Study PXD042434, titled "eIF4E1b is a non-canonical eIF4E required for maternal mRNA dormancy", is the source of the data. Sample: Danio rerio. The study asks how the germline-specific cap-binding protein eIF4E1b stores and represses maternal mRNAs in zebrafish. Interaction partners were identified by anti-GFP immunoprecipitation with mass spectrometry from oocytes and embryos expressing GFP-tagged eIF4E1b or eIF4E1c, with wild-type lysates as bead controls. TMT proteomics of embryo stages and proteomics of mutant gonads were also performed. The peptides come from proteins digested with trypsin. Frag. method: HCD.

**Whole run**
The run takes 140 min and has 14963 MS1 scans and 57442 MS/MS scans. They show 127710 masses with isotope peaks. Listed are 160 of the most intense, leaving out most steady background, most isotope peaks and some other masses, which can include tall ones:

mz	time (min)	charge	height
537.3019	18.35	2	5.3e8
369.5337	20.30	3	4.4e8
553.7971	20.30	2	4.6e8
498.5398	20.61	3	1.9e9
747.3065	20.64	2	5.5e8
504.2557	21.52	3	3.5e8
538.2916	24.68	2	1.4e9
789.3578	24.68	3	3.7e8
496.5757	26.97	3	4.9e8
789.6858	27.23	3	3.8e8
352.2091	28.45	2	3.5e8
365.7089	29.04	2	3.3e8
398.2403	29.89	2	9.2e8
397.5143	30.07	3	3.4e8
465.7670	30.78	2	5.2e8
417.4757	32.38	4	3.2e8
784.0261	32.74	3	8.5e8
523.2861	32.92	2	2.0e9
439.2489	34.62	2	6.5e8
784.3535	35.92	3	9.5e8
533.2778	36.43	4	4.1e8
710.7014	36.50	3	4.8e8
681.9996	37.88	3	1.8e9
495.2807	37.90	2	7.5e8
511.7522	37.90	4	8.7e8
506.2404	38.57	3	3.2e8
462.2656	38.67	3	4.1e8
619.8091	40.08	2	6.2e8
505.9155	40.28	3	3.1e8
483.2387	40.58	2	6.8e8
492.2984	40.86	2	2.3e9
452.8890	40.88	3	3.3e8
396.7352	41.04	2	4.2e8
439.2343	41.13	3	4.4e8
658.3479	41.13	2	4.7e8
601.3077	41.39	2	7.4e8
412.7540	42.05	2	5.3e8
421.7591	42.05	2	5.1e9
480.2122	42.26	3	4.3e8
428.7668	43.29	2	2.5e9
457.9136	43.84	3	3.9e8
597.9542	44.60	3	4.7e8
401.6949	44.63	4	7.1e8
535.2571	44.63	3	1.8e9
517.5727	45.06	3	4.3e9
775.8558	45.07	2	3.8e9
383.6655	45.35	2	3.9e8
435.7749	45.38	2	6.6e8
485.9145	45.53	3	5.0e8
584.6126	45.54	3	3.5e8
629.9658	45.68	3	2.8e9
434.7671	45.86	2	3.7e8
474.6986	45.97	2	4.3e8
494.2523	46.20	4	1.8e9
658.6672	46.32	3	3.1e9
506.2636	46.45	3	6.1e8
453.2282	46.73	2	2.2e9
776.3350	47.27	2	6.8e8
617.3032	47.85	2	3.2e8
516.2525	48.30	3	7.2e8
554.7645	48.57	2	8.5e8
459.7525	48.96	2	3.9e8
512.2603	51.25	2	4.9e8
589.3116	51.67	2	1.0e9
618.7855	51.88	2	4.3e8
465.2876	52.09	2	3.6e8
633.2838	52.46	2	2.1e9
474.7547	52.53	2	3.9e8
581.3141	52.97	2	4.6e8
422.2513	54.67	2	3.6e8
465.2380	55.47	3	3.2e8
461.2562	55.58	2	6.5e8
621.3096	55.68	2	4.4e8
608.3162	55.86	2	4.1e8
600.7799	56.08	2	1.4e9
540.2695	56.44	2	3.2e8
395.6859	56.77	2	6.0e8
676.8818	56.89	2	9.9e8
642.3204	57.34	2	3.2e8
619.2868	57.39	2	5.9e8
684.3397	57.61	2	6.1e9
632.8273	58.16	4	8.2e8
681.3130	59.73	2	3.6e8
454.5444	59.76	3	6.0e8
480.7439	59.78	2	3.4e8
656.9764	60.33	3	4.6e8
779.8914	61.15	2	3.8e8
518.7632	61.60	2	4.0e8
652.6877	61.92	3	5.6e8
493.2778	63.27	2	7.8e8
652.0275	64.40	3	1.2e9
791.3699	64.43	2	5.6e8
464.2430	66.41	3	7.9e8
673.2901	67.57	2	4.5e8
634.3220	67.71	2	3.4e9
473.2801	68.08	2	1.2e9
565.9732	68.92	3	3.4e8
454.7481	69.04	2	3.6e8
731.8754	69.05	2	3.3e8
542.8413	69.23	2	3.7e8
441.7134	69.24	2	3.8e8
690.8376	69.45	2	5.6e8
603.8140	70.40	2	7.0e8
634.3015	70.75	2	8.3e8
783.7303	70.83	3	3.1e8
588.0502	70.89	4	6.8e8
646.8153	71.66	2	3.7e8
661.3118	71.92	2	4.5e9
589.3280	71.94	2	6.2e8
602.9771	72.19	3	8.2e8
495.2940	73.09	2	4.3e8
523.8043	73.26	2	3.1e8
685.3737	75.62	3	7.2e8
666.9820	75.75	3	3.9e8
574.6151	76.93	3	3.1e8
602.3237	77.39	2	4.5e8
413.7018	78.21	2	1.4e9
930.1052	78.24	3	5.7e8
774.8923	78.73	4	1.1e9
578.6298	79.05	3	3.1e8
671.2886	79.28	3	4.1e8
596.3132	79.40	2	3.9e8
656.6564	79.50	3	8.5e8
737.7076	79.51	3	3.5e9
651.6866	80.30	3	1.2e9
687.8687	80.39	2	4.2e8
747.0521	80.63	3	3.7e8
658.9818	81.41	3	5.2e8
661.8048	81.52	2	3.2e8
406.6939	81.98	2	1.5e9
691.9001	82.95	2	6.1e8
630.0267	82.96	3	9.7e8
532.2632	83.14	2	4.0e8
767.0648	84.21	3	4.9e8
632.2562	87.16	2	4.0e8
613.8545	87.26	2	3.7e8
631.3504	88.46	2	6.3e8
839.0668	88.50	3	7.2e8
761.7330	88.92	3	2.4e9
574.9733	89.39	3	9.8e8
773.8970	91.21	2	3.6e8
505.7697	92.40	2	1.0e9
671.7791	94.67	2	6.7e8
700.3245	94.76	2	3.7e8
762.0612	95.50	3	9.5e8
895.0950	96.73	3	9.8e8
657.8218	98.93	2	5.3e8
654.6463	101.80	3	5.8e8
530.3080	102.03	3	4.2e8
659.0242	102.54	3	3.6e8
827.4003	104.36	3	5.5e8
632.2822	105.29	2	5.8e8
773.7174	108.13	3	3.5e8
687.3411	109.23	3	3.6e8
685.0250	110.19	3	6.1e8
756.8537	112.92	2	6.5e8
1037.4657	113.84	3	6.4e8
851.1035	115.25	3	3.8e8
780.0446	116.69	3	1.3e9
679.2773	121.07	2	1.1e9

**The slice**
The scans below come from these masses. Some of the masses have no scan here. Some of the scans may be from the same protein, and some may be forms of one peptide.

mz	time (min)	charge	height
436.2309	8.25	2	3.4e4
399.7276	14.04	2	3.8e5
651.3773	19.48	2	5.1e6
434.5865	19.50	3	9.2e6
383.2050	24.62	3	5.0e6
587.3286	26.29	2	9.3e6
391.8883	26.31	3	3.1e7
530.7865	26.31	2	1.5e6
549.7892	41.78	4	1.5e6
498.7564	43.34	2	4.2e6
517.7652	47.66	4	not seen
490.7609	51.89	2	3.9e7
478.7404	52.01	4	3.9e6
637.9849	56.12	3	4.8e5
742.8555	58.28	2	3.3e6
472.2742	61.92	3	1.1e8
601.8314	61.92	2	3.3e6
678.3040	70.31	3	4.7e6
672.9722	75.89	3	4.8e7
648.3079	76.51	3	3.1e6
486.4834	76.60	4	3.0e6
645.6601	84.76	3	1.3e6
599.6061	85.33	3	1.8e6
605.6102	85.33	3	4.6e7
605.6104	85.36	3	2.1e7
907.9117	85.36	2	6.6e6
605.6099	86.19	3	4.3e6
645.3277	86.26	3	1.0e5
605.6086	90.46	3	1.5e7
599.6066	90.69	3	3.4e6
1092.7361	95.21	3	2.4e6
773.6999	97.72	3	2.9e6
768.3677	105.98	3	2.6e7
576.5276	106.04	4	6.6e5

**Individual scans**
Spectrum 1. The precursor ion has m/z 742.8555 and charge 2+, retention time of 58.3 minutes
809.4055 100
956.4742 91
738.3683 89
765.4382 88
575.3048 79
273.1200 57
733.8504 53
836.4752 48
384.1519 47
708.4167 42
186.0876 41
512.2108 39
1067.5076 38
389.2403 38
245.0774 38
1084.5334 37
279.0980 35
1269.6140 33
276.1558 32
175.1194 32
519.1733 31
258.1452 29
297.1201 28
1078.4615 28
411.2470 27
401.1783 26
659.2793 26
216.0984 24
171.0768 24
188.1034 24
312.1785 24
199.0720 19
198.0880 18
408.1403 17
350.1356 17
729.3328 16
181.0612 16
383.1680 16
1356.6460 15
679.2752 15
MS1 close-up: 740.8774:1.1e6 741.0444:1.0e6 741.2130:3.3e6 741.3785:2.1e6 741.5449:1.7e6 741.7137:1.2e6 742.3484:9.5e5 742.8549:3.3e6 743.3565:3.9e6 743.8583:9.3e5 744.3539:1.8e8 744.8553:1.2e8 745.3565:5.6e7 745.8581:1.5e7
Peak identities:
y2 276.16
y3 389.24
y5 575.30
y6 738.37
y7 809.41
y8 956.47
y9 1084.53
y11 1269.61
y12 1356.65
b2 216.10
b3 273.12
b4 401.18
y2-H2O 258.15
y9-NH3 1067.51
b2-H2O 198.09
b2-NH3 199.07
b4-H2O 383.17
b4-NH3 384.15
b5-NH3 512.21
b6-NH3 659.28
b7-H2O 729.33
b10-H2O 1078.46
a2 188.10
prec-H2O²⁺ 733.85
GQ internal 186.09
YGE internal 350.14
What it could be:
1. QSGQQFAYGELEK (0.99)

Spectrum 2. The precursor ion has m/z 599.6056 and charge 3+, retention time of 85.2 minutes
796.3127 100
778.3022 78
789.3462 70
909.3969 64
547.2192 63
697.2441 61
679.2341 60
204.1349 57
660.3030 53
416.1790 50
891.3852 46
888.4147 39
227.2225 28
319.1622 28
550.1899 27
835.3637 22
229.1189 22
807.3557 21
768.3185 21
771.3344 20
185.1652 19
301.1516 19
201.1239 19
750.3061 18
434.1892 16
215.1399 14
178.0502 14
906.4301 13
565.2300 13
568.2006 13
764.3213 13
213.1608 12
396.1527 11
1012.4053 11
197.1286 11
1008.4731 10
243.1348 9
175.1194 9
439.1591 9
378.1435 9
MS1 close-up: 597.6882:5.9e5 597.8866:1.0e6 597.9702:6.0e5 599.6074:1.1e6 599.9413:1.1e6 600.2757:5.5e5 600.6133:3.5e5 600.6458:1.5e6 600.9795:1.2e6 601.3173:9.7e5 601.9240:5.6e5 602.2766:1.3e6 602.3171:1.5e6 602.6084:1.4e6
Peak identities:
y2 204.13
y3 301.15
y4 416.18
y5 547.22
y6 660.30
y7 789.35
y8 888.41
b3 396.15
b5 568.20
b6 697.24
b7 796.31
b8 909.40
b9 1008.47
y7-H2O 771.33
b3-H2O 378.14
b5-H2O 550.19
b6-H2O 679.23
b7-H2O 778.30
b8-H2O 891.39
a7 768.32
VL-CO internal 185.17
EV-CO internal 201.12
VL internal 213.16
EL-CO internal 215.14
EV internal 229.12
EL internal 243.13
EHGD internal 439.16
What it could be:
1. EEHGDEVLVELMDN[-17.0265]GK (0.75)

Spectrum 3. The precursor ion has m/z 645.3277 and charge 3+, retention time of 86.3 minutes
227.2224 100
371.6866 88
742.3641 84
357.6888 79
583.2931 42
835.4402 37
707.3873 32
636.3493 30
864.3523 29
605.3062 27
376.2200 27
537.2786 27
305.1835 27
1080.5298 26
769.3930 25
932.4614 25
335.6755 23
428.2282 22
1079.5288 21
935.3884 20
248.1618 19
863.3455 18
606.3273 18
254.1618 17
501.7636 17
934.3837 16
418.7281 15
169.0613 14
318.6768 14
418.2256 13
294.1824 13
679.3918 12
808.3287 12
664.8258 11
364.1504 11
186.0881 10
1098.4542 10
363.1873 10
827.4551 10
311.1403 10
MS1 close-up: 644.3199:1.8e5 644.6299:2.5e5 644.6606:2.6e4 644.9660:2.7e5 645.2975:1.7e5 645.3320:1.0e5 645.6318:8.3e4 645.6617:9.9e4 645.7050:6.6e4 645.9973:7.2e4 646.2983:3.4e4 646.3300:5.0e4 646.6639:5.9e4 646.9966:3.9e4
Peak identities:
y2 248.16
y3 305.18
y4 376.22
y6 606.33
y7 769.39
y8 932.46
y9 1079.53
b5 605.31
b6 742.36
b6²⁺ 371.69
b7²⁺ 428.23
b8²⁺ 501.76
b9²⁺ 583.29
b10²⁺ 664.83
FY internal 311.14
y9 isotope 1080.53
What it could be:
1. TERAFHIFYYMVAGTK (0.99)

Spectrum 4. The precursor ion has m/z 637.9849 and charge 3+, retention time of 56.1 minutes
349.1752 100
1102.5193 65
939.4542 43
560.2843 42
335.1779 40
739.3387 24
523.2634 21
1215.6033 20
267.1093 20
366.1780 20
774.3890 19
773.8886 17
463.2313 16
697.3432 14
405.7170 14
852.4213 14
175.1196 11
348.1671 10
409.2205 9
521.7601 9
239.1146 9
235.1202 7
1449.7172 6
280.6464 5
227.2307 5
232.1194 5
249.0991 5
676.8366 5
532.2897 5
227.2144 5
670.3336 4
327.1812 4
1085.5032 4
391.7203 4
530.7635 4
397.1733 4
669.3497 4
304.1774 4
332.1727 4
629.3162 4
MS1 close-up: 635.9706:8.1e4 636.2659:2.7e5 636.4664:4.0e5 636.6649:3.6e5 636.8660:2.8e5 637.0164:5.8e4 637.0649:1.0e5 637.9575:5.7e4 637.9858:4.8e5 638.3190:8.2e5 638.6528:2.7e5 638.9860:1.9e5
Peak identities:
y1 175.12
y3 409.22
y4 523.26
y6 739.34
y7 852.42
y8 939.45
y9 1102.52
y10 1215.60
y11²⁺ 676.84
y12 1449.72
y13²⁺ 773.89
b2 267.11
b3 366.18
b4 463.23
b4²⁺ 232.12
b5 560.28
b5²⁺ 280.65
b6 697.34
b6²⁺ 349.18
b7²⁺ 405.72
b9²⁺ 530.76
b2-H2O 249.10
b3-H2O 348.17
b9-H2O²⁺ 521.76
a2 239.11
a5 532.29
a6 669.35
PH internal 235.12
PPH internal 332.17
y13²⁺ isotope 774.39
What it could be:
1. HEVPPHIYSITDNAYR (0.99)

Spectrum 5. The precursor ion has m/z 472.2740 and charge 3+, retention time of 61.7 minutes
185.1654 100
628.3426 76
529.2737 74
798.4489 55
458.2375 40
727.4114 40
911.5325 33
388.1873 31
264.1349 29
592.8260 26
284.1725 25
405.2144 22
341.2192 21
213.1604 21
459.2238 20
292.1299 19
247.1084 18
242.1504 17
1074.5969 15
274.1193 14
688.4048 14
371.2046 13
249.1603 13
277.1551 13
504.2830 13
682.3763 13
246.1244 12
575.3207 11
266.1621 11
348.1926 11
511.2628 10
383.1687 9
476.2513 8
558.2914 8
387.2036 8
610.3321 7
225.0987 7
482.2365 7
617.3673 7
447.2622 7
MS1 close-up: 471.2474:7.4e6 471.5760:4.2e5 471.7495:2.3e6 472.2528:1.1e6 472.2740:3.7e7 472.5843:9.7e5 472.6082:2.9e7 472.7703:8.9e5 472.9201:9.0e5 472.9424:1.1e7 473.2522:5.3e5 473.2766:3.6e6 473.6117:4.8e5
Peak identities:
y2 284.17
y3 371.20
y4 458.24
y5 529.27
y6 628.34
y7 727.41
y8 798.45
y9 911.53
y10 1074.60
b2 213.16
b3 341.22
b4 504.28
b5 617.37
b6 688.40
y2-H2O 266.16
y5-H2O 511.26
y6-H2O 610.33
y9-H2O²⁺ 447.26
y11-H2O²⁺ 592.83
a2 185.17
SH internal 225.10
IQ internal 242.15
YL-CO internal 249.16
QY-CO internal 264.13
YL internal 277.16
QY internal 292.13
YLA internal 348.19
ASSH internal 383.17
IQY internal 405.21
QYLA internal 476.25
What it could be:
1. VIQYLAVVASSHK (0.99)

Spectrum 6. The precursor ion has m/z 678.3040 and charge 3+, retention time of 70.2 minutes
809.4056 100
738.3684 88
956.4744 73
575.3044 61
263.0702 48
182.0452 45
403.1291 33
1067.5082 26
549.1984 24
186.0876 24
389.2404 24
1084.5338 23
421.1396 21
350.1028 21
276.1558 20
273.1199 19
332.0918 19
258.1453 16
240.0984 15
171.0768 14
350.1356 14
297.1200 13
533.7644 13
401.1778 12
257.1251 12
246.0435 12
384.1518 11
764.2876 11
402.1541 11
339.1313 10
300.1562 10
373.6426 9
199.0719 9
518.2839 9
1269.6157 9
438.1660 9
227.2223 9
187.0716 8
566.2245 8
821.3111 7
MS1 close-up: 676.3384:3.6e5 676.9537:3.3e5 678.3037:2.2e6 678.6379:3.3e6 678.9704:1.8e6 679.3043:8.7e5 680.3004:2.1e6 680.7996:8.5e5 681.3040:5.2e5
Against scan 1, the neutral mass is about 548.19 Da heavier. Recurring here: scan 1's y2, y3, y5, y6, y7, y8, y9 and y11. Shifted by that mass: scan 1's b2 to 764.29 (b7 here), b3 to 821.31 (b8 here).
Peak identities:
y2 276.16
y3 389.24
y4 518.28
y5 575.30
y6 738.37
y7 809.41
y8 956.47
y9 1084.53
y11 1269.62
b2 263.07
b3 350.10
b4 421.14
b5 549.20
b7 764.29
b8 821.31
y2-H2O 258.15
y9-NH3 1067.51
y9-H2O²⁺ 533.76
b2-CH4SO 199.07
b3-H2O 332.09
b4-H2O 403.13
GQ internal 186.09
GE internal 187.07
QQ internal 257.13
QSG internal 273.12
GEL internal 300.16
YGE internal 350.14
QQSG internal 401.18
What it could be:
1. DM[+15.9949]SAQQSGQQFAYGELEK (0.99)

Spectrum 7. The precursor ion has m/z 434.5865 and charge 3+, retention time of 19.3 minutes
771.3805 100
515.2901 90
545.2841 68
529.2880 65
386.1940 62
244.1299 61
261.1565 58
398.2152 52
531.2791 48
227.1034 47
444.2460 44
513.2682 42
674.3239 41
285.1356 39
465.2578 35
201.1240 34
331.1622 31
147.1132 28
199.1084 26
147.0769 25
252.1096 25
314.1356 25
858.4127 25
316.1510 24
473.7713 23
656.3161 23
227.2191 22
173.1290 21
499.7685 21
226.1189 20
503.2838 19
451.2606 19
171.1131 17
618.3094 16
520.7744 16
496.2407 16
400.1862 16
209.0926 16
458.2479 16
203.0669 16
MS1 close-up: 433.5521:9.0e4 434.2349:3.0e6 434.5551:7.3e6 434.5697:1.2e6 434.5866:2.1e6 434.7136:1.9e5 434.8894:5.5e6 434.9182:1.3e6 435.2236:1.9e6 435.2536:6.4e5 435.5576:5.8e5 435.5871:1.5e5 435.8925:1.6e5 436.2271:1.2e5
Peak identities:
y1 147.11
y4 503.28
y5 618.31
What it could be:
1. KITVNKDDIQK (0.90)

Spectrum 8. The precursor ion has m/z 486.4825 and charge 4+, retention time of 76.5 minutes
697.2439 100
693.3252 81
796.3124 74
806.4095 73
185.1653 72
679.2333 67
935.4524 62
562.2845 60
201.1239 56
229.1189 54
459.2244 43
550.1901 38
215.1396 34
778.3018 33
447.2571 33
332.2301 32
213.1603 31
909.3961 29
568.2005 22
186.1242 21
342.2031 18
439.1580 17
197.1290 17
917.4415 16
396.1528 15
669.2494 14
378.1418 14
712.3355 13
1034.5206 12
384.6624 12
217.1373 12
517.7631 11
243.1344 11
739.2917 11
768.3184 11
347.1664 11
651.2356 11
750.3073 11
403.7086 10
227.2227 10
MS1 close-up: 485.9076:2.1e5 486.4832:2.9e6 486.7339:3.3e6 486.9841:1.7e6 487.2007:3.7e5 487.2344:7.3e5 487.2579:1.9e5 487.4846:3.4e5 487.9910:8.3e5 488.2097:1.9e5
Peak identities:
y3 332.23
y4 447.26
y5 562.28
y6 693.33
y6²⁺ 347.17
y7 806.41
y7²⁺ 403.71
y8 935.45
y9 1034.52
y9²⁺ 517.76
b3 396.15
b5 568.20
b6 697.24
b7 796.31
b8 909.40
y8-H2O 917.44
y8-H2O²⁺ 459.22
b3-H2O 378.14
b5-H2O 550.19
b6-H2O 679.23
b7-H2O 778.30
a6 669.25
a7 768.32
VL-CO internal 185.17
GK internal 186.12
EV-CO internal 201.12
VL internal 213.16
EL-CO internal 215.14
EV internal 229.12
EL internal 243.13
EVL internal 342.20
EHGD internal 439.16
What it could be:
1. EEHGDEVLVELMDN[+0.9840]GKK (0.99)

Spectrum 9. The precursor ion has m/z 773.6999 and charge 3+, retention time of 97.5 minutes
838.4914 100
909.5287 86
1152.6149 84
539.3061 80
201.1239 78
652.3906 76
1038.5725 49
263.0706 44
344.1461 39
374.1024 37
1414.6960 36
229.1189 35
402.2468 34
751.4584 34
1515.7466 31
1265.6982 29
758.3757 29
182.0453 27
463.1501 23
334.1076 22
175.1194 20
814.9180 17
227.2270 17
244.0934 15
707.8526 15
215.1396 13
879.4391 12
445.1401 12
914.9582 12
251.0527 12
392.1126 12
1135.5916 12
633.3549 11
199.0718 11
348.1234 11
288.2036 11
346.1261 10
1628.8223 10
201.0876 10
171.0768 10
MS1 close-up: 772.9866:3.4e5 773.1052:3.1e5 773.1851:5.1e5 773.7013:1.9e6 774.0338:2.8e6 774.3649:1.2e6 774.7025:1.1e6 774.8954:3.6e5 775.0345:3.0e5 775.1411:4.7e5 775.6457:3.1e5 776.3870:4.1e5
Peak identities:
y1 175.12
y2 288.20
y3 402.25
y4 539.31
y5 652.39
y6 751.46
y7 838.49
y8 909.53
y9 1038.57
y10 1152.61
y11 1265.70
y11²⁺ 633.35
y12 1414.70
y12²⁺ 707.85
y13 1515.75
y13²⁺ 758.38
y14 1628.82
y14²⁺ 814.92
y15²⁺ 879.44
y16²⁺ 914.96
b2 229.12
b3 344.15
y10-NH3 1135.59
a2 201.12
AE internal 201.09
LT internal 215.14
NE internal 244.09
TC[+45.9877] internal 251.05
DM[+15.9949] internal 263.07
DM[+15.9949]A internal 334.11
M[+15.9949]AE internal 348.12
EDM[+15.9949]-H2O internal 374.10
EDM[+15.9949] internal 392.11
EDM[+15.9949]A internal 463.15
What it could be:
1. VEDM[+15.9949]AELTC[+45.9877]LNEASVLHNLR (0.90)

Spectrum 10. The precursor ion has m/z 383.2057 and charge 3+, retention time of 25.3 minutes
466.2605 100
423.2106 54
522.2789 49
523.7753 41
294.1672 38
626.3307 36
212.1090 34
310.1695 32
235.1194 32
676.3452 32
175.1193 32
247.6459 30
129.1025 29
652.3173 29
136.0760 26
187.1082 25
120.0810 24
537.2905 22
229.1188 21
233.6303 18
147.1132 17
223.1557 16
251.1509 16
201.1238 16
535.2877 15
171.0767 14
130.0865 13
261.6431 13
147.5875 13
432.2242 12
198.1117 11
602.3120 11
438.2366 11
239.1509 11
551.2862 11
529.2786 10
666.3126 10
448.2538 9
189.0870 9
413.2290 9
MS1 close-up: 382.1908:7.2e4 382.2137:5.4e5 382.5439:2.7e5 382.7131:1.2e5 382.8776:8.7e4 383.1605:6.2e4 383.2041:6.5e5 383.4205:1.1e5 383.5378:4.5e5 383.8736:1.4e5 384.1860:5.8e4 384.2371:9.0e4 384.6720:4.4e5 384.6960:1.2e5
Peak identities:
y3 432.22
y4 529.28
y5 626.33
b2 294.17
b2²⁺ 147.59
b3 423.21
b3²⁺ 212.11
b4 522.28
b4²⁺ 261.64
b5²⁺ 310.17
immonium Y 136.08
What it could be:
1. RHEVPPHIY (0.99)

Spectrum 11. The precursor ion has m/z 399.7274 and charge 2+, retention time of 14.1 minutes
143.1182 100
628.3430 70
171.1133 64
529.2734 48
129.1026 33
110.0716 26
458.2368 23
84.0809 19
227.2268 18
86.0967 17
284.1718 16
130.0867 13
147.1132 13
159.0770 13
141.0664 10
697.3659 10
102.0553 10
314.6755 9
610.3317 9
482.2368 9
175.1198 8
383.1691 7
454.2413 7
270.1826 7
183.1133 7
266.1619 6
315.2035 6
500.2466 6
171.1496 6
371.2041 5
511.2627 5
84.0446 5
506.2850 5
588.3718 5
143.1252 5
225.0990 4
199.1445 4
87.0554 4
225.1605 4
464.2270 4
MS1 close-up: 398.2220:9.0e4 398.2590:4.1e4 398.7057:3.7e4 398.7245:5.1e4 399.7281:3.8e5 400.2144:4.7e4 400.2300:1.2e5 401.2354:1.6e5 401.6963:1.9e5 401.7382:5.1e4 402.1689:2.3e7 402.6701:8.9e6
Against scan 5, the neutral mass is about 616.36 Da lighter. The peaks in common include that scan's y2, y3, y4, y5 and y6.
Peak identities:
y1 147.11
y2 284.17
y3 371.20
y4 458.24
y5 529.27
y6 628.34
y6²⁺ 314.68
b2 171.11
b3 270.18
y1-H2O 129.10
y1-NH3 130.09
y2-H2O 266.16
y5-H2O 511.26
y6-H2O 610.33
a2 143.12
AS-H2O internal 141.07
AS internal 159.08
VV-CO internal 171.15
VV internal 199.14
SH internal 225.10
ASSH internal 383.17
immonium K-NH3 84.08
immonium H 110.07
What it could be:
1. AVVASSHK (0.99)

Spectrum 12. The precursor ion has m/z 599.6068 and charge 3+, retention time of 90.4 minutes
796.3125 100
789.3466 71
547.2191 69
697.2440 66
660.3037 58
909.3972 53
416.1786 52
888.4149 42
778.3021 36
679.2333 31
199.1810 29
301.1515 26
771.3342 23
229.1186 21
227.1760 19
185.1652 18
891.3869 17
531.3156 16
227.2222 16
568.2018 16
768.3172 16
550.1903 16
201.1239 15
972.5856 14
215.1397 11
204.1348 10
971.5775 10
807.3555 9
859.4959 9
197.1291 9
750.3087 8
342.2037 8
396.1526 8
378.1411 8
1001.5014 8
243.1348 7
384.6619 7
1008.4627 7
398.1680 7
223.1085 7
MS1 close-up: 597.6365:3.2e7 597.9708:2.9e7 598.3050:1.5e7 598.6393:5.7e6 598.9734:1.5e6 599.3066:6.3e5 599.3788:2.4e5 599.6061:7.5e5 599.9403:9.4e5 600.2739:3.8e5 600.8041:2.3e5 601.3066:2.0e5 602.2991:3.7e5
Compared with scan 8, this peptide measures about 146.10 Da lighter. Recurring here: scan 8's b3, b5, b6, b7 and b8. Shifted by that mass: that scan's y4 to 301.15 (y3 here), y5 to 416.18 (y4 here), y6 to 547.22 (y5 here), y7 to 660.30 (y6 here), y8 to 789.35 (y7 here).
Peak identities:
y2 204.13
y3 301.15
y4 416.18
y5 547.22
y6 660.30
y7 789.35
y8 888.41
y9 1001.50
b3 396.15
b5 568.20
b6 697.24
b7 796.31
b8 909.40
b9 1008.46
y4-H2O 398.17
y7-H2O 771.33
b3-H2O 378.14
b5-H2O 550.19
b6-H2O 679.23
b7-H2O 778.30
b8-H2O 891.39
a7 768.32
EV-CO internal 201.12
EL-CO internal 215.14
EV internal 229.12
EL internal 243.13
EVL internal 342.20
What it could be:
1. EEHGDEVLVELMDN[-17.0265]GK (0.75)

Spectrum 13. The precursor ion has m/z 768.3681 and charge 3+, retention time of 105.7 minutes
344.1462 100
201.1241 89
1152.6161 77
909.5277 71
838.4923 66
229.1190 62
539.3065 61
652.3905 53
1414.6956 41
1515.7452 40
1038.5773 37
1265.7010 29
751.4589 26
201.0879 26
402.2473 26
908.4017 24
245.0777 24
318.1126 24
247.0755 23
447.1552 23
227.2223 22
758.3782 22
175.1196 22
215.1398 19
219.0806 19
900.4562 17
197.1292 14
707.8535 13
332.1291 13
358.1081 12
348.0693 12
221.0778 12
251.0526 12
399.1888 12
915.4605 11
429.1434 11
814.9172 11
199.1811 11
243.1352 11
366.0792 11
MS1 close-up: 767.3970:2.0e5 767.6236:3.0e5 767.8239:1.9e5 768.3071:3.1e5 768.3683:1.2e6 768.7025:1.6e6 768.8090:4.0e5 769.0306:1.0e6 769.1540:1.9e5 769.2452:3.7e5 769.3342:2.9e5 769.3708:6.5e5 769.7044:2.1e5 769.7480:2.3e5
Relative to scan 9, the neutral mass is about 16.00 Da lighter. The peaks in common include that scan's y9, y10, y11, y12, y12²⁺, y13, y13²⁺ and y14²⁺.
Peak identities:
y1 175.12
y3 402.25
y4 539.31
y5 652.39
y6 751.46
y7 838.49
y8 909.53
y9 1038.58
y10 1152.62
y11 1265.70
y12 1414.70
y12²⁺ 707.85
y13 1515.75
y13²⁺ 758.38
y14²⁺ 814.92
b2 229.12
b3 344.15
a2 201.12
LT-H2O internal 197.13
AE internal 201.09
LT internal 215.14
DM-CO internal 219.08
EL internal 243.14
ED internal 245.08
DM internal 247.08
TC[+45.9877] internal 251.05
DMA internal 318.11
MAE internal 332.13
EDMA internal 447.16
What it could be:
1. VEDMAELTC[+45.9877]LNEASVLHNLR (0.90)

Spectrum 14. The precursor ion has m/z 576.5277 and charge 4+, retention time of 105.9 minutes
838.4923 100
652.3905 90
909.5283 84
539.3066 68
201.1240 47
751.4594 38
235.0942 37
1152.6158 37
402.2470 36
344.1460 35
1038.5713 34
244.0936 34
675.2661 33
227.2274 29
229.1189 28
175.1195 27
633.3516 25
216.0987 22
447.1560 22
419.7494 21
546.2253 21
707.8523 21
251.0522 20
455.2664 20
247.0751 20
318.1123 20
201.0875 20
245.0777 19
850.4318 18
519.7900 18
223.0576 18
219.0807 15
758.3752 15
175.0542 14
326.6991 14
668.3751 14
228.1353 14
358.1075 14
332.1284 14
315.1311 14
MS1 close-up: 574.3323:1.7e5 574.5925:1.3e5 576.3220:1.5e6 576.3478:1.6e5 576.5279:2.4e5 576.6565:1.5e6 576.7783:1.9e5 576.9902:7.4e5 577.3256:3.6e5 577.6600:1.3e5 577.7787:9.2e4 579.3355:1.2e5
The same neutral mass as scan 13, at another charge and at about the same time. Shared peaks include scan 13's y5, y6, y7, y8, y9, y10, y12²⁺ and y13²⁺.
Peak identities:
y1 175.12
y3 402.25
y4 539.31
y5 652.39
y5²⁺ 326.70
y6 751.46
y7 838.49
y7²⁺ 419.75
y8 909.53
y8²⁺ 455.27
y9 1038.57
y9²⁺ 519.79
y10 1152.62
y11²⁺ 633.35
y12²⁺ 707.85
y13²⁺ 758.38
b2 229.12
b3 344.15
b5 546.23
b6 675.27
a2 201.12
AE internal 201.09
NE-CO internal 216.10
DM-CO internal 219.08
TC[+45.9877]-CO internal 223.06
LN internal 228.14
NE internal 244.09
ED internal 245.08
DM internal 247.08
TC[+45.9877] internal 251.05
NEA internal 315.13
DMA internal 318.11
MAE internal 332.13
EDMA internal 447.16
What it could be:
1. VEDMAELTC[+45.9877]LNEASVLHNLR (0.90)

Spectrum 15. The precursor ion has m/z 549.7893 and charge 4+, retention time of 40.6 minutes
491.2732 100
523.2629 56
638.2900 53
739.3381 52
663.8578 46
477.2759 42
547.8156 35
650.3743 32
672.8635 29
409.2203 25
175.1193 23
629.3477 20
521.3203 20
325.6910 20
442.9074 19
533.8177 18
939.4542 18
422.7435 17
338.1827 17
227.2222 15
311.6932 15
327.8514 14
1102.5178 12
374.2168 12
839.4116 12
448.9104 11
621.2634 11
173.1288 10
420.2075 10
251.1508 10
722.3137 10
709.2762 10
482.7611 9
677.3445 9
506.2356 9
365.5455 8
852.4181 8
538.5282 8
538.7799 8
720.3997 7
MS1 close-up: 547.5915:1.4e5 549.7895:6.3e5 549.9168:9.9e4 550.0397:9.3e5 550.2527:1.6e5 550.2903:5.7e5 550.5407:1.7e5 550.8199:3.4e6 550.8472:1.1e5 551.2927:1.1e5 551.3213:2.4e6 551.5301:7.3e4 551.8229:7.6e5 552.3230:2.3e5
Relative to scan 4, the neutral mass is about 284.20 Da heavier. The peaks in common include scan 4's y1, y3, y4, y6, y7, y8 and y9. Shifted by that mass, divided by the ion's charge: that scan's b3 to 650.37 (b5 here), b4²⁺ to 374.22 (b6²⁺ here), b5²⁺ to 422.74 (b7²⁺ here), b6²⁺ to 491.27 (b8²⁺ here), b7²⁺ to 547.82 (b9²⁺ here).
Peak identities:
y1 175.12
y2 338.18
y3 409.22
y4 523.26
y5 638.29
y6 739.34
y7 852.42
y8 939.45
y9 1102.52
b5 650.37
b5²⁺ 325.69
b6²⁺ 374.22
b7²⁺ 422.74
b8²⁺ 491.27
b8³⁺ 327.85
b9²⁺ 547.82
b9³⁺ 365.55
b10²⁺ 629.35
b11²⁺ 672.86
b11³⁺ 448.91
y4-NH3 506.24
y5-NH3 621.26
y6-NH3 722.31
b8-NH3²⁺ 482.76
b11-H2O²⁺ 663.86
b12-H2O²⁺ 720.40
HI internal 251.15
What it could be:
1. KRHEVPPHIYSITDNAYR (0.99)

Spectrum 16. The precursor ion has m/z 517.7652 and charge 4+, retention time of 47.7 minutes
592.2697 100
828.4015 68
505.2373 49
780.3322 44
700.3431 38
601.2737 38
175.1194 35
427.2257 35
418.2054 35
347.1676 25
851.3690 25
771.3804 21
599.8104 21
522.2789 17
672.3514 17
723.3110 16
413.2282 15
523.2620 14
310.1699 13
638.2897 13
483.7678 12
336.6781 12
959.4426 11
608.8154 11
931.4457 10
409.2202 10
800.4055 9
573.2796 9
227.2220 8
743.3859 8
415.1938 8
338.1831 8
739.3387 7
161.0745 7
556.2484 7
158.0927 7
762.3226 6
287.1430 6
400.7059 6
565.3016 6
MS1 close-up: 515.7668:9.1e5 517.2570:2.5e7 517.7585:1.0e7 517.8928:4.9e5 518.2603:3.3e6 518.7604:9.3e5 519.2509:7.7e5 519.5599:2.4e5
Compared with scan 15, this peptide measures about 128.10 Da lighter. Recurring here: scan 15's y1, y2, y3, y4, y5 and y6. Shifted by that mass, divided by the ion's charge: that scan's b5 to 522.28 (b4 here), b6²⁺ to 310.17 (b5²⁺ here), b8²⁺ to 427.23 (b7²⁺ here), b9²⁺ to 483.77 (b8²⁺ here), b10²⁺ to 565.30 (b9²⁺ here).
Peak identities:
y1 175.12
y2 338.18
y3 409.22
y4 523.26
y5 638.29
y6 739.34
b4 522.28
b5²⁺ 310.17
b7²⁺ 427.23
b8²⁺ 483.77
b9²⁺ 565.30
b10²⁺ 608.82
y1-NH3 158.09
y7-NH3²⁺ 418.21
b10-H2O²⁺ 599.81
What it could be:
1. RHEVPPHIYSITDNAYR (0.99)

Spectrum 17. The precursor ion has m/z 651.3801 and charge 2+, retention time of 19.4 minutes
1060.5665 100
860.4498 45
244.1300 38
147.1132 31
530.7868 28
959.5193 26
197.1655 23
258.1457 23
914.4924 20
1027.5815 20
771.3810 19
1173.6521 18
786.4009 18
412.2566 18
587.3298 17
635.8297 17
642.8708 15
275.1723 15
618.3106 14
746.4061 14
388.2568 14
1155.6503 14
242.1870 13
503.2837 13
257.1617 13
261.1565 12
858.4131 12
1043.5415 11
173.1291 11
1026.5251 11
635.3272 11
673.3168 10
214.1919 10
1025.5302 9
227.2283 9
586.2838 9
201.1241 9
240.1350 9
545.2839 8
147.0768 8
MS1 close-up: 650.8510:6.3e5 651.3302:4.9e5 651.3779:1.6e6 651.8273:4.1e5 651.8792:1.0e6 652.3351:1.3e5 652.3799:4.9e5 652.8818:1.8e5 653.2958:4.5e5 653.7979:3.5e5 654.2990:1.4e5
The same neutral mass as scan 7, at another charge and at about the same time. The peaks in common include that scan's y1, y4 and y5.
Peak identities:
y1 147.11
y2 275.17
y3 388.26
y4 503.28
y5 618.31
y6 746.41
y7 860.45
y8 959.52
y9 1060.57
y9²⁺ 530.79
y10 1173.65
y10²⁺ 587.33
b2 242.19
b8 914.49
b9 1027.58
b10 1155.65
y2-H2O 257.16
y2-NH3 258.15
y9-NH3 1043.54
a2 214.19
TV-CO internal 173.13
TV internal 201.12
KD internal 244.13
What it could be:
1. KITVNKDDIQK (0.90)

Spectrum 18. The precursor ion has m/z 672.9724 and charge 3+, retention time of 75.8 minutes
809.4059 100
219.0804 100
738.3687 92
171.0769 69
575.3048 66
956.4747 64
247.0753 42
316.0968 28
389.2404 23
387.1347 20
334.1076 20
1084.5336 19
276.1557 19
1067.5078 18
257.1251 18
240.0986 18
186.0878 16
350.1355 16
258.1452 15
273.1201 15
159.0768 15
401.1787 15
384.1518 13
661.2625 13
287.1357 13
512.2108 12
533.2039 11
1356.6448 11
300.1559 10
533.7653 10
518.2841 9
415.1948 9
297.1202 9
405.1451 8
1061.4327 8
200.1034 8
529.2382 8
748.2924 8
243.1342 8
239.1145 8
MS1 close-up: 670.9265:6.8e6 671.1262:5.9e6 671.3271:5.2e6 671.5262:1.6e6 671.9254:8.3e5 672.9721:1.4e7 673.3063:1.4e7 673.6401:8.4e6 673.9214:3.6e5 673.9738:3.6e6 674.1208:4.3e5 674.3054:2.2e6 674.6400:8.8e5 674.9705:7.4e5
Compared with scan 6, the neutral mass is about 15.99 Da lighter. The peaks in common include scan 6's y2, y3, y4, y5, y6, y7, y8 and y9. Shifted by that mass: that scan's b2 to 247.08, b3 to 334.11, b4 to 405.15, b5 to 533.20, b7 to 748.29.
Peak identities:
y2 276.16
y3 389.24
y4 518.28
y5 575.30
y6 738.37
y7 809.41
y8 956.47
y9 1084.53
y12 1356.64
b2 247.08
b3 334.11
b4 405.15
b5 533.20
b6 661.26
b7 748.29
b10 1061.43
y2-H2O 258.15
y9-NH3 1067.51
y9-H2O²⁺ 533.77
b3-H2O 316.10
b4-H2O 387.13
a2 219.08
SA internal 159.08
GQ internal 186.09
AQ internal 200.10
EL internal 243.13
QQ internal 257.13
QSG internal 273.12
SAQ internal 287.14
GEL internal 300.16
YGE internal 350.14
QQSG internal 401.18
SAQQ internal 415.19
What it could be:
1. DMSAQQSGQQFAYGELEK (0.99)

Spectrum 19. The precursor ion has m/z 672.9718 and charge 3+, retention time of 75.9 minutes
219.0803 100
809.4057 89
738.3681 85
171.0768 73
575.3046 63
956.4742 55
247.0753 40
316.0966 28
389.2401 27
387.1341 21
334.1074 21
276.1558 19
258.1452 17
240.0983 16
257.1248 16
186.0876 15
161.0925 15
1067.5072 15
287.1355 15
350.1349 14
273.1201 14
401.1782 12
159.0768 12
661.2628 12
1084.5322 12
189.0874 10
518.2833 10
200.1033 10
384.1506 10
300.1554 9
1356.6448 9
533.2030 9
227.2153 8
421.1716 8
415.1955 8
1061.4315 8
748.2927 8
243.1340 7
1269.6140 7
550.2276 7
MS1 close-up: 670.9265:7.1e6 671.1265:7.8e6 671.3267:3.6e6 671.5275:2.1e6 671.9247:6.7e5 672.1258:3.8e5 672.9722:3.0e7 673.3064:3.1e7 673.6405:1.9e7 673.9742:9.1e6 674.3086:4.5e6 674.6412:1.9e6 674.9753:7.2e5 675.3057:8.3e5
Same precursor as scan 18 and at about the same time. Shared peaks include scan 18's y3, y4, y5, y6, y7, y8, y9 and y12.
Peak identities:
y2 276.16
y3 389.24
y4 518.28
y5 575.30
y6 738.37
y7 809.41
y8 956.47
y9 1084.53
y11 1269.61
y12 1356.64
b2 247.08
b3 334.11
b5 533.20
b6 661.26
b7 748.29
b10 1061.43
y2-H2O 258.15
y9-NH3 1067.51
b3-H2O 316.10
b4-H2O 387.13
a2 219.08
SA internal 159.08
GQ internal 186.09
AQ internal 200.10
EL internal 243.13
QQ internal 257.12
QSG internal 273.12
SAQ internal 287.14
GEL internal 300.16
YGE internal 350.13
QQSG internal 401.18
SAQQ internal 415.20
AYGE internal 421.17
What it could be:
1. DMSAQQSGQQFAYGELEK (0.99)

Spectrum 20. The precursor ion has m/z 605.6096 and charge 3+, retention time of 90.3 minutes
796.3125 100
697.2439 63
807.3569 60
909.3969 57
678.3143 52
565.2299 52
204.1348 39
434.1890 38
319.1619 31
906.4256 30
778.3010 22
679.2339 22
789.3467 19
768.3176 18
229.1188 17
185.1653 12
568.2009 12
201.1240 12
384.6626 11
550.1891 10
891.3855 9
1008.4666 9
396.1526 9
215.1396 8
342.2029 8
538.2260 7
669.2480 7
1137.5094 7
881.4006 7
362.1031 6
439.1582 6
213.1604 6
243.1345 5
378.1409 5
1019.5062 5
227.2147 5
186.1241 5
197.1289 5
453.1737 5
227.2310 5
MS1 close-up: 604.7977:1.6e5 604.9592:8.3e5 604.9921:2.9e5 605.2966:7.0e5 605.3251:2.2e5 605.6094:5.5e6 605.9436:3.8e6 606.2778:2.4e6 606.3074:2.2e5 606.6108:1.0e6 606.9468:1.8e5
Compared with scan 8, the neutral mass is about 128.09 Da lighter. Shared peaks include scan 8's b3, b5, b6, b7 and b8. Moved by the same mass: that scan's y3 to 204.13 (y2 here), y4 to 319.16 (y3 here), y5 to 434.19 (y4 here), y6 to 565.23 (y5 here), y7 to 678.31 (y6 here).
Peak identities:
y2 204.13
y3 319.16
y4 434.19
y5 565.23
y6 678.31
y7 807.36
y8 906.43
y9 1019.51
b3 396.15
b4 453.17
b5 568.20
b6 697.24
b7 796.31
b8 909.40
b9 1008.47
b10 1137.51
y2-H2O 186.12
y7-H2O 789.35
b3-H2O 378.14
b5-H2O 550.19
b6-H2O 679.23
b7-H2O 778.30
b8-H2O 891.39
a6 669.25
a7 768.32
a8 881.40
VL-CO internal 185.17
EV-CO internal 201.12
VL internal 213.16
EL-CO internal 215.14
EV internal 229.12
EL internal 243.13
EVL internal 342.20
MDN[+0.9840] internal 362.10
EHGD internal 439.16
What it could be:
1. EEHGDEVLVELMDN[+0.9840]GK (0.99)

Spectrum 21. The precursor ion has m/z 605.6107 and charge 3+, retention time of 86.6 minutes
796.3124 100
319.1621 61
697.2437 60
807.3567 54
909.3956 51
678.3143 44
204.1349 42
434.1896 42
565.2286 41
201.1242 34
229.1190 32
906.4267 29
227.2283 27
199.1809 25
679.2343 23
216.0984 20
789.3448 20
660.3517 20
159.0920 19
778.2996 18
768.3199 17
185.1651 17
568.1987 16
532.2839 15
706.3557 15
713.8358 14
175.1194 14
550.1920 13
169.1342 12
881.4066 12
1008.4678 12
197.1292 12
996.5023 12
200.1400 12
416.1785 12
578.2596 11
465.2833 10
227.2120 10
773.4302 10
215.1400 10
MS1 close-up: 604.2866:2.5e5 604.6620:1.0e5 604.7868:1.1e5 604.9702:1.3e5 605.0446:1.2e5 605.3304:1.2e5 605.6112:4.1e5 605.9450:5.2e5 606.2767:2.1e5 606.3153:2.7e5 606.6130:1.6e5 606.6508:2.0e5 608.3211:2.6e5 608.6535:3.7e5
The same precursor as scan 20, but 4 min earlier. Recurring here: that scan's b9, y2, y3, y4, y5, y6, y7 and y8.
Peak identities:
y2 204.13
y3 319.16
y4 434.19
y5 565.23
y6 678.31
y7 807.36
y8 906.43
b5 568.20
b6 697.24
b7 796.31
b8 909.40
b9 1008.47
y4-H2O 416.18
y7-H2O 789.34
b5-H2O 550.19
b6-H2O 679.23
b7-H2O 778.30
a7 768.32
a8 881.41
EV-CO internal 201.12
EV internal 229.12
What it could be:
1. EEHGDEVLVELMDN[+0.9840]GK (0.99)

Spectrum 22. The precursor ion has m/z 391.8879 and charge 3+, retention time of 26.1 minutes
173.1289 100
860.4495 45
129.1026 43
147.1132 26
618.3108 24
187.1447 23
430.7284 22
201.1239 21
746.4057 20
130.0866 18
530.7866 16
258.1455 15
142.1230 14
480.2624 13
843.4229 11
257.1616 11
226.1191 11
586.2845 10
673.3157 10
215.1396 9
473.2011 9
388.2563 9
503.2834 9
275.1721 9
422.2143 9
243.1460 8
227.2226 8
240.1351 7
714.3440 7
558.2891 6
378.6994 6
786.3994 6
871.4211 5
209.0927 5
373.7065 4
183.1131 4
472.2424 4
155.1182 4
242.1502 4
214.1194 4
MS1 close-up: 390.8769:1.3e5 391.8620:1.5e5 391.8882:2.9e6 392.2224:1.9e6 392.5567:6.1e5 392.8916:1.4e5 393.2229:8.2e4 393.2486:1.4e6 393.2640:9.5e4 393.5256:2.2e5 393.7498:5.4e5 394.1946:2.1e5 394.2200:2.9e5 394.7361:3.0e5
Relative to scan 7, this peptide measures about 128.10 Da lighter. The peaks in common include scan 7's y1, y4 and y5.
Peak identities:
y1 147.11
y2 275.17
y3 388.26
y4 503.28
y5 618.31
y6 746.41
y6²⁺ 373.71
y7 860.45
y7²⁺ 430.73
y8²⁺ 480.26
y9²⁺ 530.79
b2 215.14
b7 786.40
y1-H2O 129.10
y1-NH3 130.09
y2-H2O 257.16
y2-NH3 258.15
y7-NH3 843.42
y7-NH3²⁺ 422.21
a2 187.14
TV-CO internal 173.13
TV-H2O internal 183.11
TV internal 201.12
VN internal 214.12
IQ internal 242.15
NK internal 243.15
KDDI internal 472.24
NKDD internal 473.20
What it could be:
1. ITVNKDDIQK (0.99)

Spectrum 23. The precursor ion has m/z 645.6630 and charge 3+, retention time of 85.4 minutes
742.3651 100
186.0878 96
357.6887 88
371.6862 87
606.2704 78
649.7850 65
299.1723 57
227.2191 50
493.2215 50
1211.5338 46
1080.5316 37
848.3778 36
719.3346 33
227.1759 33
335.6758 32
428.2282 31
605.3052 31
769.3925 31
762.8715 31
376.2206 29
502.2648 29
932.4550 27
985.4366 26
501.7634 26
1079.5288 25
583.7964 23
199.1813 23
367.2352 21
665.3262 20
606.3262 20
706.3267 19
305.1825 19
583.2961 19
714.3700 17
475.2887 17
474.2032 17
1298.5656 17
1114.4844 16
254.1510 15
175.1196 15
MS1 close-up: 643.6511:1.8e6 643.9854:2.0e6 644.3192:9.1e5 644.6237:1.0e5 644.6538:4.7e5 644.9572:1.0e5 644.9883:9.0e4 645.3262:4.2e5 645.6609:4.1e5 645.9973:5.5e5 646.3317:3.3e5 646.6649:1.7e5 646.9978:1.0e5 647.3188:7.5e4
Peak identities:
y3 305.18
y4 376.22
y5 475.29
y6 606.33
y7 769.39
y8 932.46
y9 1079.53
b5 605.31
b6 742.37
b6²⁺ 371.69
b7²⁺ 428.23
b8²⁺ 501.76
b9²⁺ 583.30
a6 714.37
FYY internal 474.20
b8²⁺ isotope 502.26
b9²⁺ isotope 583.80
y9 isotope 1080.53
What it could be:
1. TERAFHIFYYMVAGTK as its M+1 isotope (0.99)

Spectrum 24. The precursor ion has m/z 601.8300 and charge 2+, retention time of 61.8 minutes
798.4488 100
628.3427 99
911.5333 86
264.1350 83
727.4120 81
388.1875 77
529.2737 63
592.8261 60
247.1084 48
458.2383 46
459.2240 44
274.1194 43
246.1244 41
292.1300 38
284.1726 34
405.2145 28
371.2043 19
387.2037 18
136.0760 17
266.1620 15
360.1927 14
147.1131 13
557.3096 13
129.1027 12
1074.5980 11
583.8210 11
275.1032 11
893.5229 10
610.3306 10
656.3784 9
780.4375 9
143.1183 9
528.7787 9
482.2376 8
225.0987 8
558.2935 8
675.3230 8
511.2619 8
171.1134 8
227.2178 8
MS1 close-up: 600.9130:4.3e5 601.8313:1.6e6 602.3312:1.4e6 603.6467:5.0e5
Relative to scan 5, the neutral mass is about 212.15 Da lighter. The two peak together, so the shorter may have broken off the longer in the ion source. Shared peaks include that scan's y3, y4, y5, y6, y7, y8, y9 and y10. Shifted by that mass: that scan's b4 to 292.13 (b2 here), b5 to 405.21 (b3 here).
Peak identities:
y1 147.11
y2 284.17
y3 371.20
y4 458.24
y5 529.27
y6 628.34
y7 727.41
y8 798.45
y9 911.53
y10 1074.60
b2 292.13
b3 405.21
b10²⁺ 528.78
y1-H2O 129.10
y2-H2O 266.16
y5-H2O 511.26
y6-H2O 610.33
y8-H2O 780.44
y9-H2O 893.52
b2-H2O 274.12
b2-NH3 275.10
b3-H2O 387.20
b3-NH3 388.19
b4-NH3 459.22
b5-H2O 557.31
b5-NH3 558.29
b6-H2O 656.38
a2 264.14
prec-H2O²⁺ 592.83
AV-CO internal 143.12
AV internal 171.11
SH internal 225.10
immonium Y 136.08
What it could be:
1. QYLAVVASSHK (0.99)

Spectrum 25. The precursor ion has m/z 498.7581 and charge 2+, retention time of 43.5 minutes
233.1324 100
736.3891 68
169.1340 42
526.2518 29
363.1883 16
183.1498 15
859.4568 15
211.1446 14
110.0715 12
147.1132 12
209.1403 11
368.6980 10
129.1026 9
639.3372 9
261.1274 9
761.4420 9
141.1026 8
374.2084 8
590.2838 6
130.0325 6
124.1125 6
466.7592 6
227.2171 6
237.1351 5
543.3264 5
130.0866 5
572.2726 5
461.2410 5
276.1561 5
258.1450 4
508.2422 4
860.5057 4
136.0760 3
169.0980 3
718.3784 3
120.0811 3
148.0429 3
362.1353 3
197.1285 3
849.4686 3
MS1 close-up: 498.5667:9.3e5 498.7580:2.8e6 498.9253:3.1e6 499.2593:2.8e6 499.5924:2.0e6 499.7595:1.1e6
Peak identities:
y1 147.11
y2 276.16
y3 363.19
y4 526.25
y5 639.34
y6 736.39
y6²⁺ 368.70
y7 849.47
b2 261.13
y1-H2O 129.10
y1-NH3 130.09
y2-H2O 258.15
y4-H2O 508.24
y6-H2O 718.38
b2-CH4SO 197.13
a2 233.13
prec-CH4SO²⁺ 466.76
LP-CO internal 183.15
LP internal 211.14
PIY internal 374.21
PIYS internal 461.24
PIYSE internal 590.28
immonium Y 136.08
What it could be:
1. M[+15.9949]LPIYSEK (0.99)

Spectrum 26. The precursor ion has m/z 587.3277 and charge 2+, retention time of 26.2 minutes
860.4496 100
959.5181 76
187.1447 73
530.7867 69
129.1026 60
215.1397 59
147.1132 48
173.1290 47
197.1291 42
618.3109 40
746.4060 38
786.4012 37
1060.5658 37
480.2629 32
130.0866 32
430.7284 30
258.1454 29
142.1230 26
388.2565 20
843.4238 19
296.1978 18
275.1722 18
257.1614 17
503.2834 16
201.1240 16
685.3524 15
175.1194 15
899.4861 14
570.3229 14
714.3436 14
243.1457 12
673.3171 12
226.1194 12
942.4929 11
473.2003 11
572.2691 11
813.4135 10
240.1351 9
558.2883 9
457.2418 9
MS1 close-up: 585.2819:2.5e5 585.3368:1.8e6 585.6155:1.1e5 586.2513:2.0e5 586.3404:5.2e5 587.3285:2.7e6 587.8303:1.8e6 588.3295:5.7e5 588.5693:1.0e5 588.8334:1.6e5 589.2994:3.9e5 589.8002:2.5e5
Same neutral mass as scan 22, in a different charge state and at about the same time. Recurring here: that scan's y3, y4, y5, y6, y7, y7²⁺, y8²⁺ and y9²⁺.
Peak identities:
y1 147.11
y2 275.17
y3 388.26
y4 503.28
y5 618.31
y6 746.41
y7 860.45
y7²⁺ 430.73
y8 959.52
y8²⁺ 480.26
y9 1060.57
y9²⁺ 530.79
b2 215.14
b7 786.40
b8 899.49
y1-H2O 129.10
y1-NH3 130.09
y2-H2O 257.16
y2-NH3 258.15
y7-NH3 843.42
y8-NH3 942.49
b2-H2O 197.13
b3-H2O 296.20
a2 187.14
TV-CO internal 173.13
TV internal 201.12
NK internal 243.15
VNKD internal 457.24
NKDD internal 473.20
What it could be:
1. ITVNKDDIQK (0.99)

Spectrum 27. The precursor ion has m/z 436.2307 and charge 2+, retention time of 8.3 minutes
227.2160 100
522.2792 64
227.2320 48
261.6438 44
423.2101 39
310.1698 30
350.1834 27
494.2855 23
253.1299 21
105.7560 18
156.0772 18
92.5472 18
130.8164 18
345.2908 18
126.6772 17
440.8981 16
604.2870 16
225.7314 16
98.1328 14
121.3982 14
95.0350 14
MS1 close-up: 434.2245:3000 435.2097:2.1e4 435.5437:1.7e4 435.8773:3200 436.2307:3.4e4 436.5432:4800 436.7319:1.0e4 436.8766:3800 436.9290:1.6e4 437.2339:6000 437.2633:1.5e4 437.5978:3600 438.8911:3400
Compared with scan 10, this peptide measures about 276.15 Da lighter. Shared peaks include scan 10's b3, b4, b4²⁺ and b5²⁺. Shifted by that mass: scan 10's y3 to 156.08 (y1 here), y4 to 253.13 (y2 here), y5 to 350.18 (y3 here).
Peak identities:
y1 156.08
y2 253.13
y3 350.18
b3 423.21
b4 522.28
b4²⁺ 261.64
b5²⁺ 310.17
a4 494.29
What it could be:
1. RHEVPPH (0.95)

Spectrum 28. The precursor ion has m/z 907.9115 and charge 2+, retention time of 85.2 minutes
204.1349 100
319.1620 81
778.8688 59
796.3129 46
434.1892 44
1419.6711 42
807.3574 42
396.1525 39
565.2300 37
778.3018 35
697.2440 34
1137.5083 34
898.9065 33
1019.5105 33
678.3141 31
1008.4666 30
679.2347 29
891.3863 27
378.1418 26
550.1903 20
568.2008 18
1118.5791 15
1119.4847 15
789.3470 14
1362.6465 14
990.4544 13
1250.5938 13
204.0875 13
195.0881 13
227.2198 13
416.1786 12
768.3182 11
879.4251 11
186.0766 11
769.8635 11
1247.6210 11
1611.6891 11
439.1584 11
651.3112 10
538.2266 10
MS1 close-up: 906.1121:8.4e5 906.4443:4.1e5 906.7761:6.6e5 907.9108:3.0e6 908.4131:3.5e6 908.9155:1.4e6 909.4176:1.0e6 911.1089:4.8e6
Same neutral mass as scan 20, in a different charge state, but 5 min earlier. Recurring here: that scan's b10, y2, y3, y4, y5, y6, y7 and y9.
Peak identities:
y2 204.13
y3 319.16
y4 434.19
y5 565.23
y6 678.31
y7 807.36
y9 1019.51
y10 1118.58
y11 1247.62
y12 1362.65
y13 1419.67
y14²⁺ 778.87
b3 396.15
b5 568.20
b6 697.24
b7 796.31
b9 1008.47
b10 1137.51
b11 1250.59
b14 1611.69
y4-H2O 416.18
y7-H2O 789.35
y14-H2O²⁺ 769.86
b3-H2O 378.14
b5-H2O 550.19
b6-H2O 679.23
b7-H2O 778.30
b8-H2O 891.39
b9-H2O 990.45
a7 768.32
prec-H2O²⁺ 898.91
HG internal 195.09
EHGD internal 439.16
What it could be:
1. EEHGDEVLVELMDN[+0.9840]GK (0.99)

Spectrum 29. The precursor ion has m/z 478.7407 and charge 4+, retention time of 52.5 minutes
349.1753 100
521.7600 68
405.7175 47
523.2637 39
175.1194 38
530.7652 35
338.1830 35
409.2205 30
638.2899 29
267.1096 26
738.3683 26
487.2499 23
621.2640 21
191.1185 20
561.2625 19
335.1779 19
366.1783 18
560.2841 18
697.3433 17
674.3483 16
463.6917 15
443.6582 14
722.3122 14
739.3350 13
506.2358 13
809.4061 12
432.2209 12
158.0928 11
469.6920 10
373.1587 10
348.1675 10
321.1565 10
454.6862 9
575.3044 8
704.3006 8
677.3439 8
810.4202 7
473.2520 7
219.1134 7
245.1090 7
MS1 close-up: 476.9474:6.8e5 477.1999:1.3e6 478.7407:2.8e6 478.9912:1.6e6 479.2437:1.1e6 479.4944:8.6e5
The same neutral mass as scan 4, in a different charge state, but 4 min earlier. Shared peaks include that scan's b6, b6²⁺, b7²⁺, b9²⁺, y1, y3, y4 and y6.
Peak identities:
y1 175.12
y2 338.18
y3 409.22
y4 523.26
y5 638.29
y6 739.34
b2 267.11
b3 366.18
b5 560.28
b6 697.34
b6²⁺ 349.18
b7 810.42
b7²⁺ 405.72
b8²⁺ 487.25
b9²⁺ 530.77
y1-NH3 158.09
y2-NH3 321.16
y4-NH3 506.24
y5-NH3 621.26
y6-NH3 722.31
b3-H2O 348.17
b9-H2O²⁺ 521.76
What it could be:
1. HEVPPHIYSITDNAYR (0.99)

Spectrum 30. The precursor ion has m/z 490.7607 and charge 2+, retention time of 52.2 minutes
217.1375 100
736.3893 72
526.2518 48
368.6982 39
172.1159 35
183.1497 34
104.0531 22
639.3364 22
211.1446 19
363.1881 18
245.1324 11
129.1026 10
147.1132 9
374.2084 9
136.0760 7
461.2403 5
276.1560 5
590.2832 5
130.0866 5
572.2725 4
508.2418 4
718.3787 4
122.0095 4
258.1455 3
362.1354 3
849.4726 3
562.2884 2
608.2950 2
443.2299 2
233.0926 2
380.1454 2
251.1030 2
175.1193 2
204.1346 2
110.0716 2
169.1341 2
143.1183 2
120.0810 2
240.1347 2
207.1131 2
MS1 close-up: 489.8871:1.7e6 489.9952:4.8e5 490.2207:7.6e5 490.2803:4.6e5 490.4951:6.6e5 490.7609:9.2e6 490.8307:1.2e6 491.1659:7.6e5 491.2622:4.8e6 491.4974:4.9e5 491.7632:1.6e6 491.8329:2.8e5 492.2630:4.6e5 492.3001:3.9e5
Against scan 25, this peptide measures about 15.99 Da lighter. The peaks in common include that scan's y1, y2, y3, y4, y5, y6, y6²⁺ and y7. Moved by the same mass: that scan's b2 to 245.13.
Peak identities:
y1 147.11
y2 276.16
y3 363.19
y4 526.25
y5 639.34
y6 736.39
y6²⁺ 368.70
y7 849.47
b2 245.13
y1-H2O 129.10
y1-NH3 130.09
y2-H2O 258.15
y4-H2O 508.24
y6-H2O 718.38
a2 217.14
LP-CO internal 183.15
LP internal 211.14
YS-H2O internal 233.09
YS internal 251.10
YSE-H2O internal 362.14
PIY internal 374.21
YSE internal 380.15
PIYS internal 461.24
PIYSE internal 590.28
immonium M 104.05
immonium Y 136.08
What it could be:
1. MLPIYSEK (0.99)

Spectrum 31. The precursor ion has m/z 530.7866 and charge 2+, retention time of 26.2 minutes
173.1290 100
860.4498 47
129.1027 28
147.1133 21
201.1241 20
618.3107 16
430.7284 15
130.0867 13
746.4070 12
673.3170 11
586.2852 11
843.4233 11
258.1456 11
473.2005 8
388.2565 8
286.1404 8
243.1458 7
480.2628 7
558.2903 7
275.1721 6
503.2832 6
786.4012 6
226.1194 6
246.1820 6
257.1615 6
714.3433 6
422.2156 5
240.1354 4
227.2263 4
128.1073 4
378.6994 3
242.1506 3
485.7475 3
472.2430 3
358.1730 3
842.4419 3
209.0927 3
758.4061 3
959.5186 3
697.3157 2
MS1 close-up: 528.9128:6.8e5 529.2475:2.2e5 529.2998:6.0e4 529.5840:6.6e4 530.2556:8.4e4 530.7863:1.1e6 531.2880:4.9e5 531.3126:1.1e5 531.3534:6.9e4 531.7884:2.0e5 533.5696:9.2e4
Against scan 26, the neutral mass is about 113.08 Da lighter. The two peak together, so the shorter may have broken off the longer in the ion source. Shared peaks include that scan's y3, y4, y5, y6, y7, y7²⁺, y8 and y8²⁺. Moved by the same mass: scan 26's b7 to 673.32 (b6 here), b8 to 786.40 (b7 here).
Peak identities:
y1 147.11
y2 275.17
y3 388.26
y4 503.28
y5 618.31
y6 746.41
y7 860.45
y7²⁺ 430.73
y8 959.52
y8²⁺ 480.26
b2 201.12
b5 558.29
b6 673.32
b7 786.40
y1-H2O 129.10
y1-NH3 130.09
y2-H2O 257.16
y2-NH3 258.15
y7-H2O 842.44
y7-NH3 843.42
y7-NH3²⁺ 422.22
a2 173.13
a7 758.41
IQ internal 242.15
NK internal 243.15
NKD internal 358.17
KDDI internal 472.24
NKDD internal 473.20
What it could be:
1. TVNKDDIQK (0.99)

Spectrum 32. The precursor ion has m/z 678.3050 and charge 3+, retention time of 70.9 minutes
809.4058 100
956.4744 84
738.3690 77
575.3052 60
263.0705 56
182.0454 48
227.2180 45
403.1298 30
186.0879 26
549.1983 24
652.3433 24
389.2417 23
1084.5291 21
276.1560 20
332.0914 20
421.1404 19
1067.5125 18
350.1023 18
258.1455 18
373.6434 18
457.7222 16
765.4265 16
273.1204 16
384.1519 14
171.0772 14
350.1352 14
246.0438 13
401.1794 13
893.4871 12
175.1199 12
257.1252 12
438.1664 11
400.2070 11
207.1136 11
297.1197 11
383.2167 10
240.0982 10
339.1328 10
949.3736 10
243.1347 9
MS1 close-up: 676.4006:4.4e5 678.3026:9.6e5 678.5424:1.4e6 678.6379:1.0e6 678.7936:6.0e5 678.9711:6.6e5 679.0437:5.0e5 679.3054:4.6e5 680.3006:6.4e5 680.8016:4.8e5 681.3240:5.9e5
The same precursor as scan 6. The peaks in common include that scan's b5, y2, y3, y5, y6, y7, y8 and y9.
Peak identities:
y2 276.16
y3 389.24
y5 575.31
y6 738.37
y7 809.41
y8 956.47
y9 1084.53
b2 263.07
b3 350.10
b4 421.14
b5 549.20
b9 949.37
y2-H2O 258.15
y9-NH3 1067.51
b3-H2O 332.09
b4-H2O 403.13
GQ internal 186.09
EL internal 243.13
QQ internal 257.13
QSG internal 273.12
YGE internal 350.14
QQSG internal 401.18
What it could be:
1. DM[+15.9949]SAQQSGQQFAYGELEK (0.99)

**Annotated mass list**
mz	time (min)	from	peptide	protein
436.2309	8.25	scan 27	RHEVPPH	myh11a
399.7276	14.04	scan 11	AVVASSHK	myh11a
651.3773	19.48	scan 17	KITVNKDDIQK	myh11a
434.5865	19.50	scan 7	KITVNKDDIQK	myh11a
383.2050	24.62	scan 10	RHEVPPHIY	myh11a
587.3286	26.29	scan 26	ITVNKDDIQK	myh11a
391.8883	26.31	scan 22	ITVNKDDIQK	myh11a
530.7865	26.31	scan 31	TVNKDDIQK	myh11a
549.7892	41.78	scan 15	KRHEVPPHIYSITDNAYR	myh11a
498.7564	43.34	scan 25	M[+15.9949]LPIYSEK	myh11a
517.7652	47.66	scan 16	RHEVPPHIYSITDNAYR	myh11a
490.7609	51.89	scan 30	MLPIYSEK	myh11a
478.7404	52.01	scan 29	HEVPPHIYSITDNAYR	myh11a
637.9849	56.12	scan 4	HEVPPHIYSITDNAYR	myh11a
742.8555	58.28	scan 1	QSGQQFAYGELEK	myh11a
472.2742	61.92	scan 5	VIQYLAVVASSHK	myh11a
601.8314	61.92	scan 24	QYLAVVASSHK	myh11a
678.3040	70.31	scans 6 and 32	DM[+15.9949]SAQQSGQQFAYGELEK	myh11a
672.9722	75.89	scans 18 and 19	DMSAQQSGQQFAYGELEK	myh11a
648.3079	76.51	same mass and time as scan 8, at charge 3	EEHGDEVLVELMDN[+0.9840]GKK	myh11a
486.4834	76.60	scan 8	EEHGDEVLVELMDN[+0.9840]GKK	myh11a
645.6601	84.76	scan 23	TERAFHIFYYMVAGTK as its M+1 isotope	myh11a
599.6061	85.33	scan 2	EEHGDEVLVELMDN[-17.0265]GK (uncertain)	myh11a, if the peptide is right
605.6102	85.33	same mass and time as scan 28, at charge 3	EEHGDEVLVELMDN[+0.9840]GK	myh11a
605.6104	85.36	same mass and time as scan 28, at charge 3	EEHGDEVLVELMDN[+0.9840]GK	myh11a
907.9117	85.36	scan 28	EEHGDEVLVELMDN[+0.9840]GK	myh11a
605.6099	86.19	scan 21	EEHGDEVLVELMDN[+0.9840]GK	myh11a
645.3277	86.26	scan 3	TERAFHIFYYMVAGTK	myh11a
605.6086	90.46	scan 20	EEHGDEVLVELMDN[+0.9840]GK	myh11a
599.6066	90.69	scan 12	EEHGDEVLVELMDN[-17.0265]GK (uncertain)	myh11a, if the peptide is right
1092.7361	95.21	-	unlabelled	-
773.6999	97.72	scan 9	VEDM[+15.9949]AELTC[+45.9877]LNEASVLHNLR	myh11a
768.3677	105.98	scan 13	VEDMAELTC[+45.9877]LNEASVLHNLR	myh11a
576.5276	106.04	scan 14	VEDMAELTC[+45.9877]LNEASVLHNLR	myh11a

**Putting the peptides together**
- Scans 1, 3, 4, 5, 6, 7, 8, 9, 10, 11, 13, 14, 15, 16, 17, 18, 19, 20, 21, 22, 23, 24, 25, 26, 27, 28, 29, 30, 31 and 32: 18 peptides of Myosin-11a isoform X1 (myh11a, A0A8M9QFE6). These scans cover residues 51-77, 86-105, 129-136, 145-162, 190-202, 206-223 and 284-299 of its 1983 residues. Scans 2 and 12 may belong here too.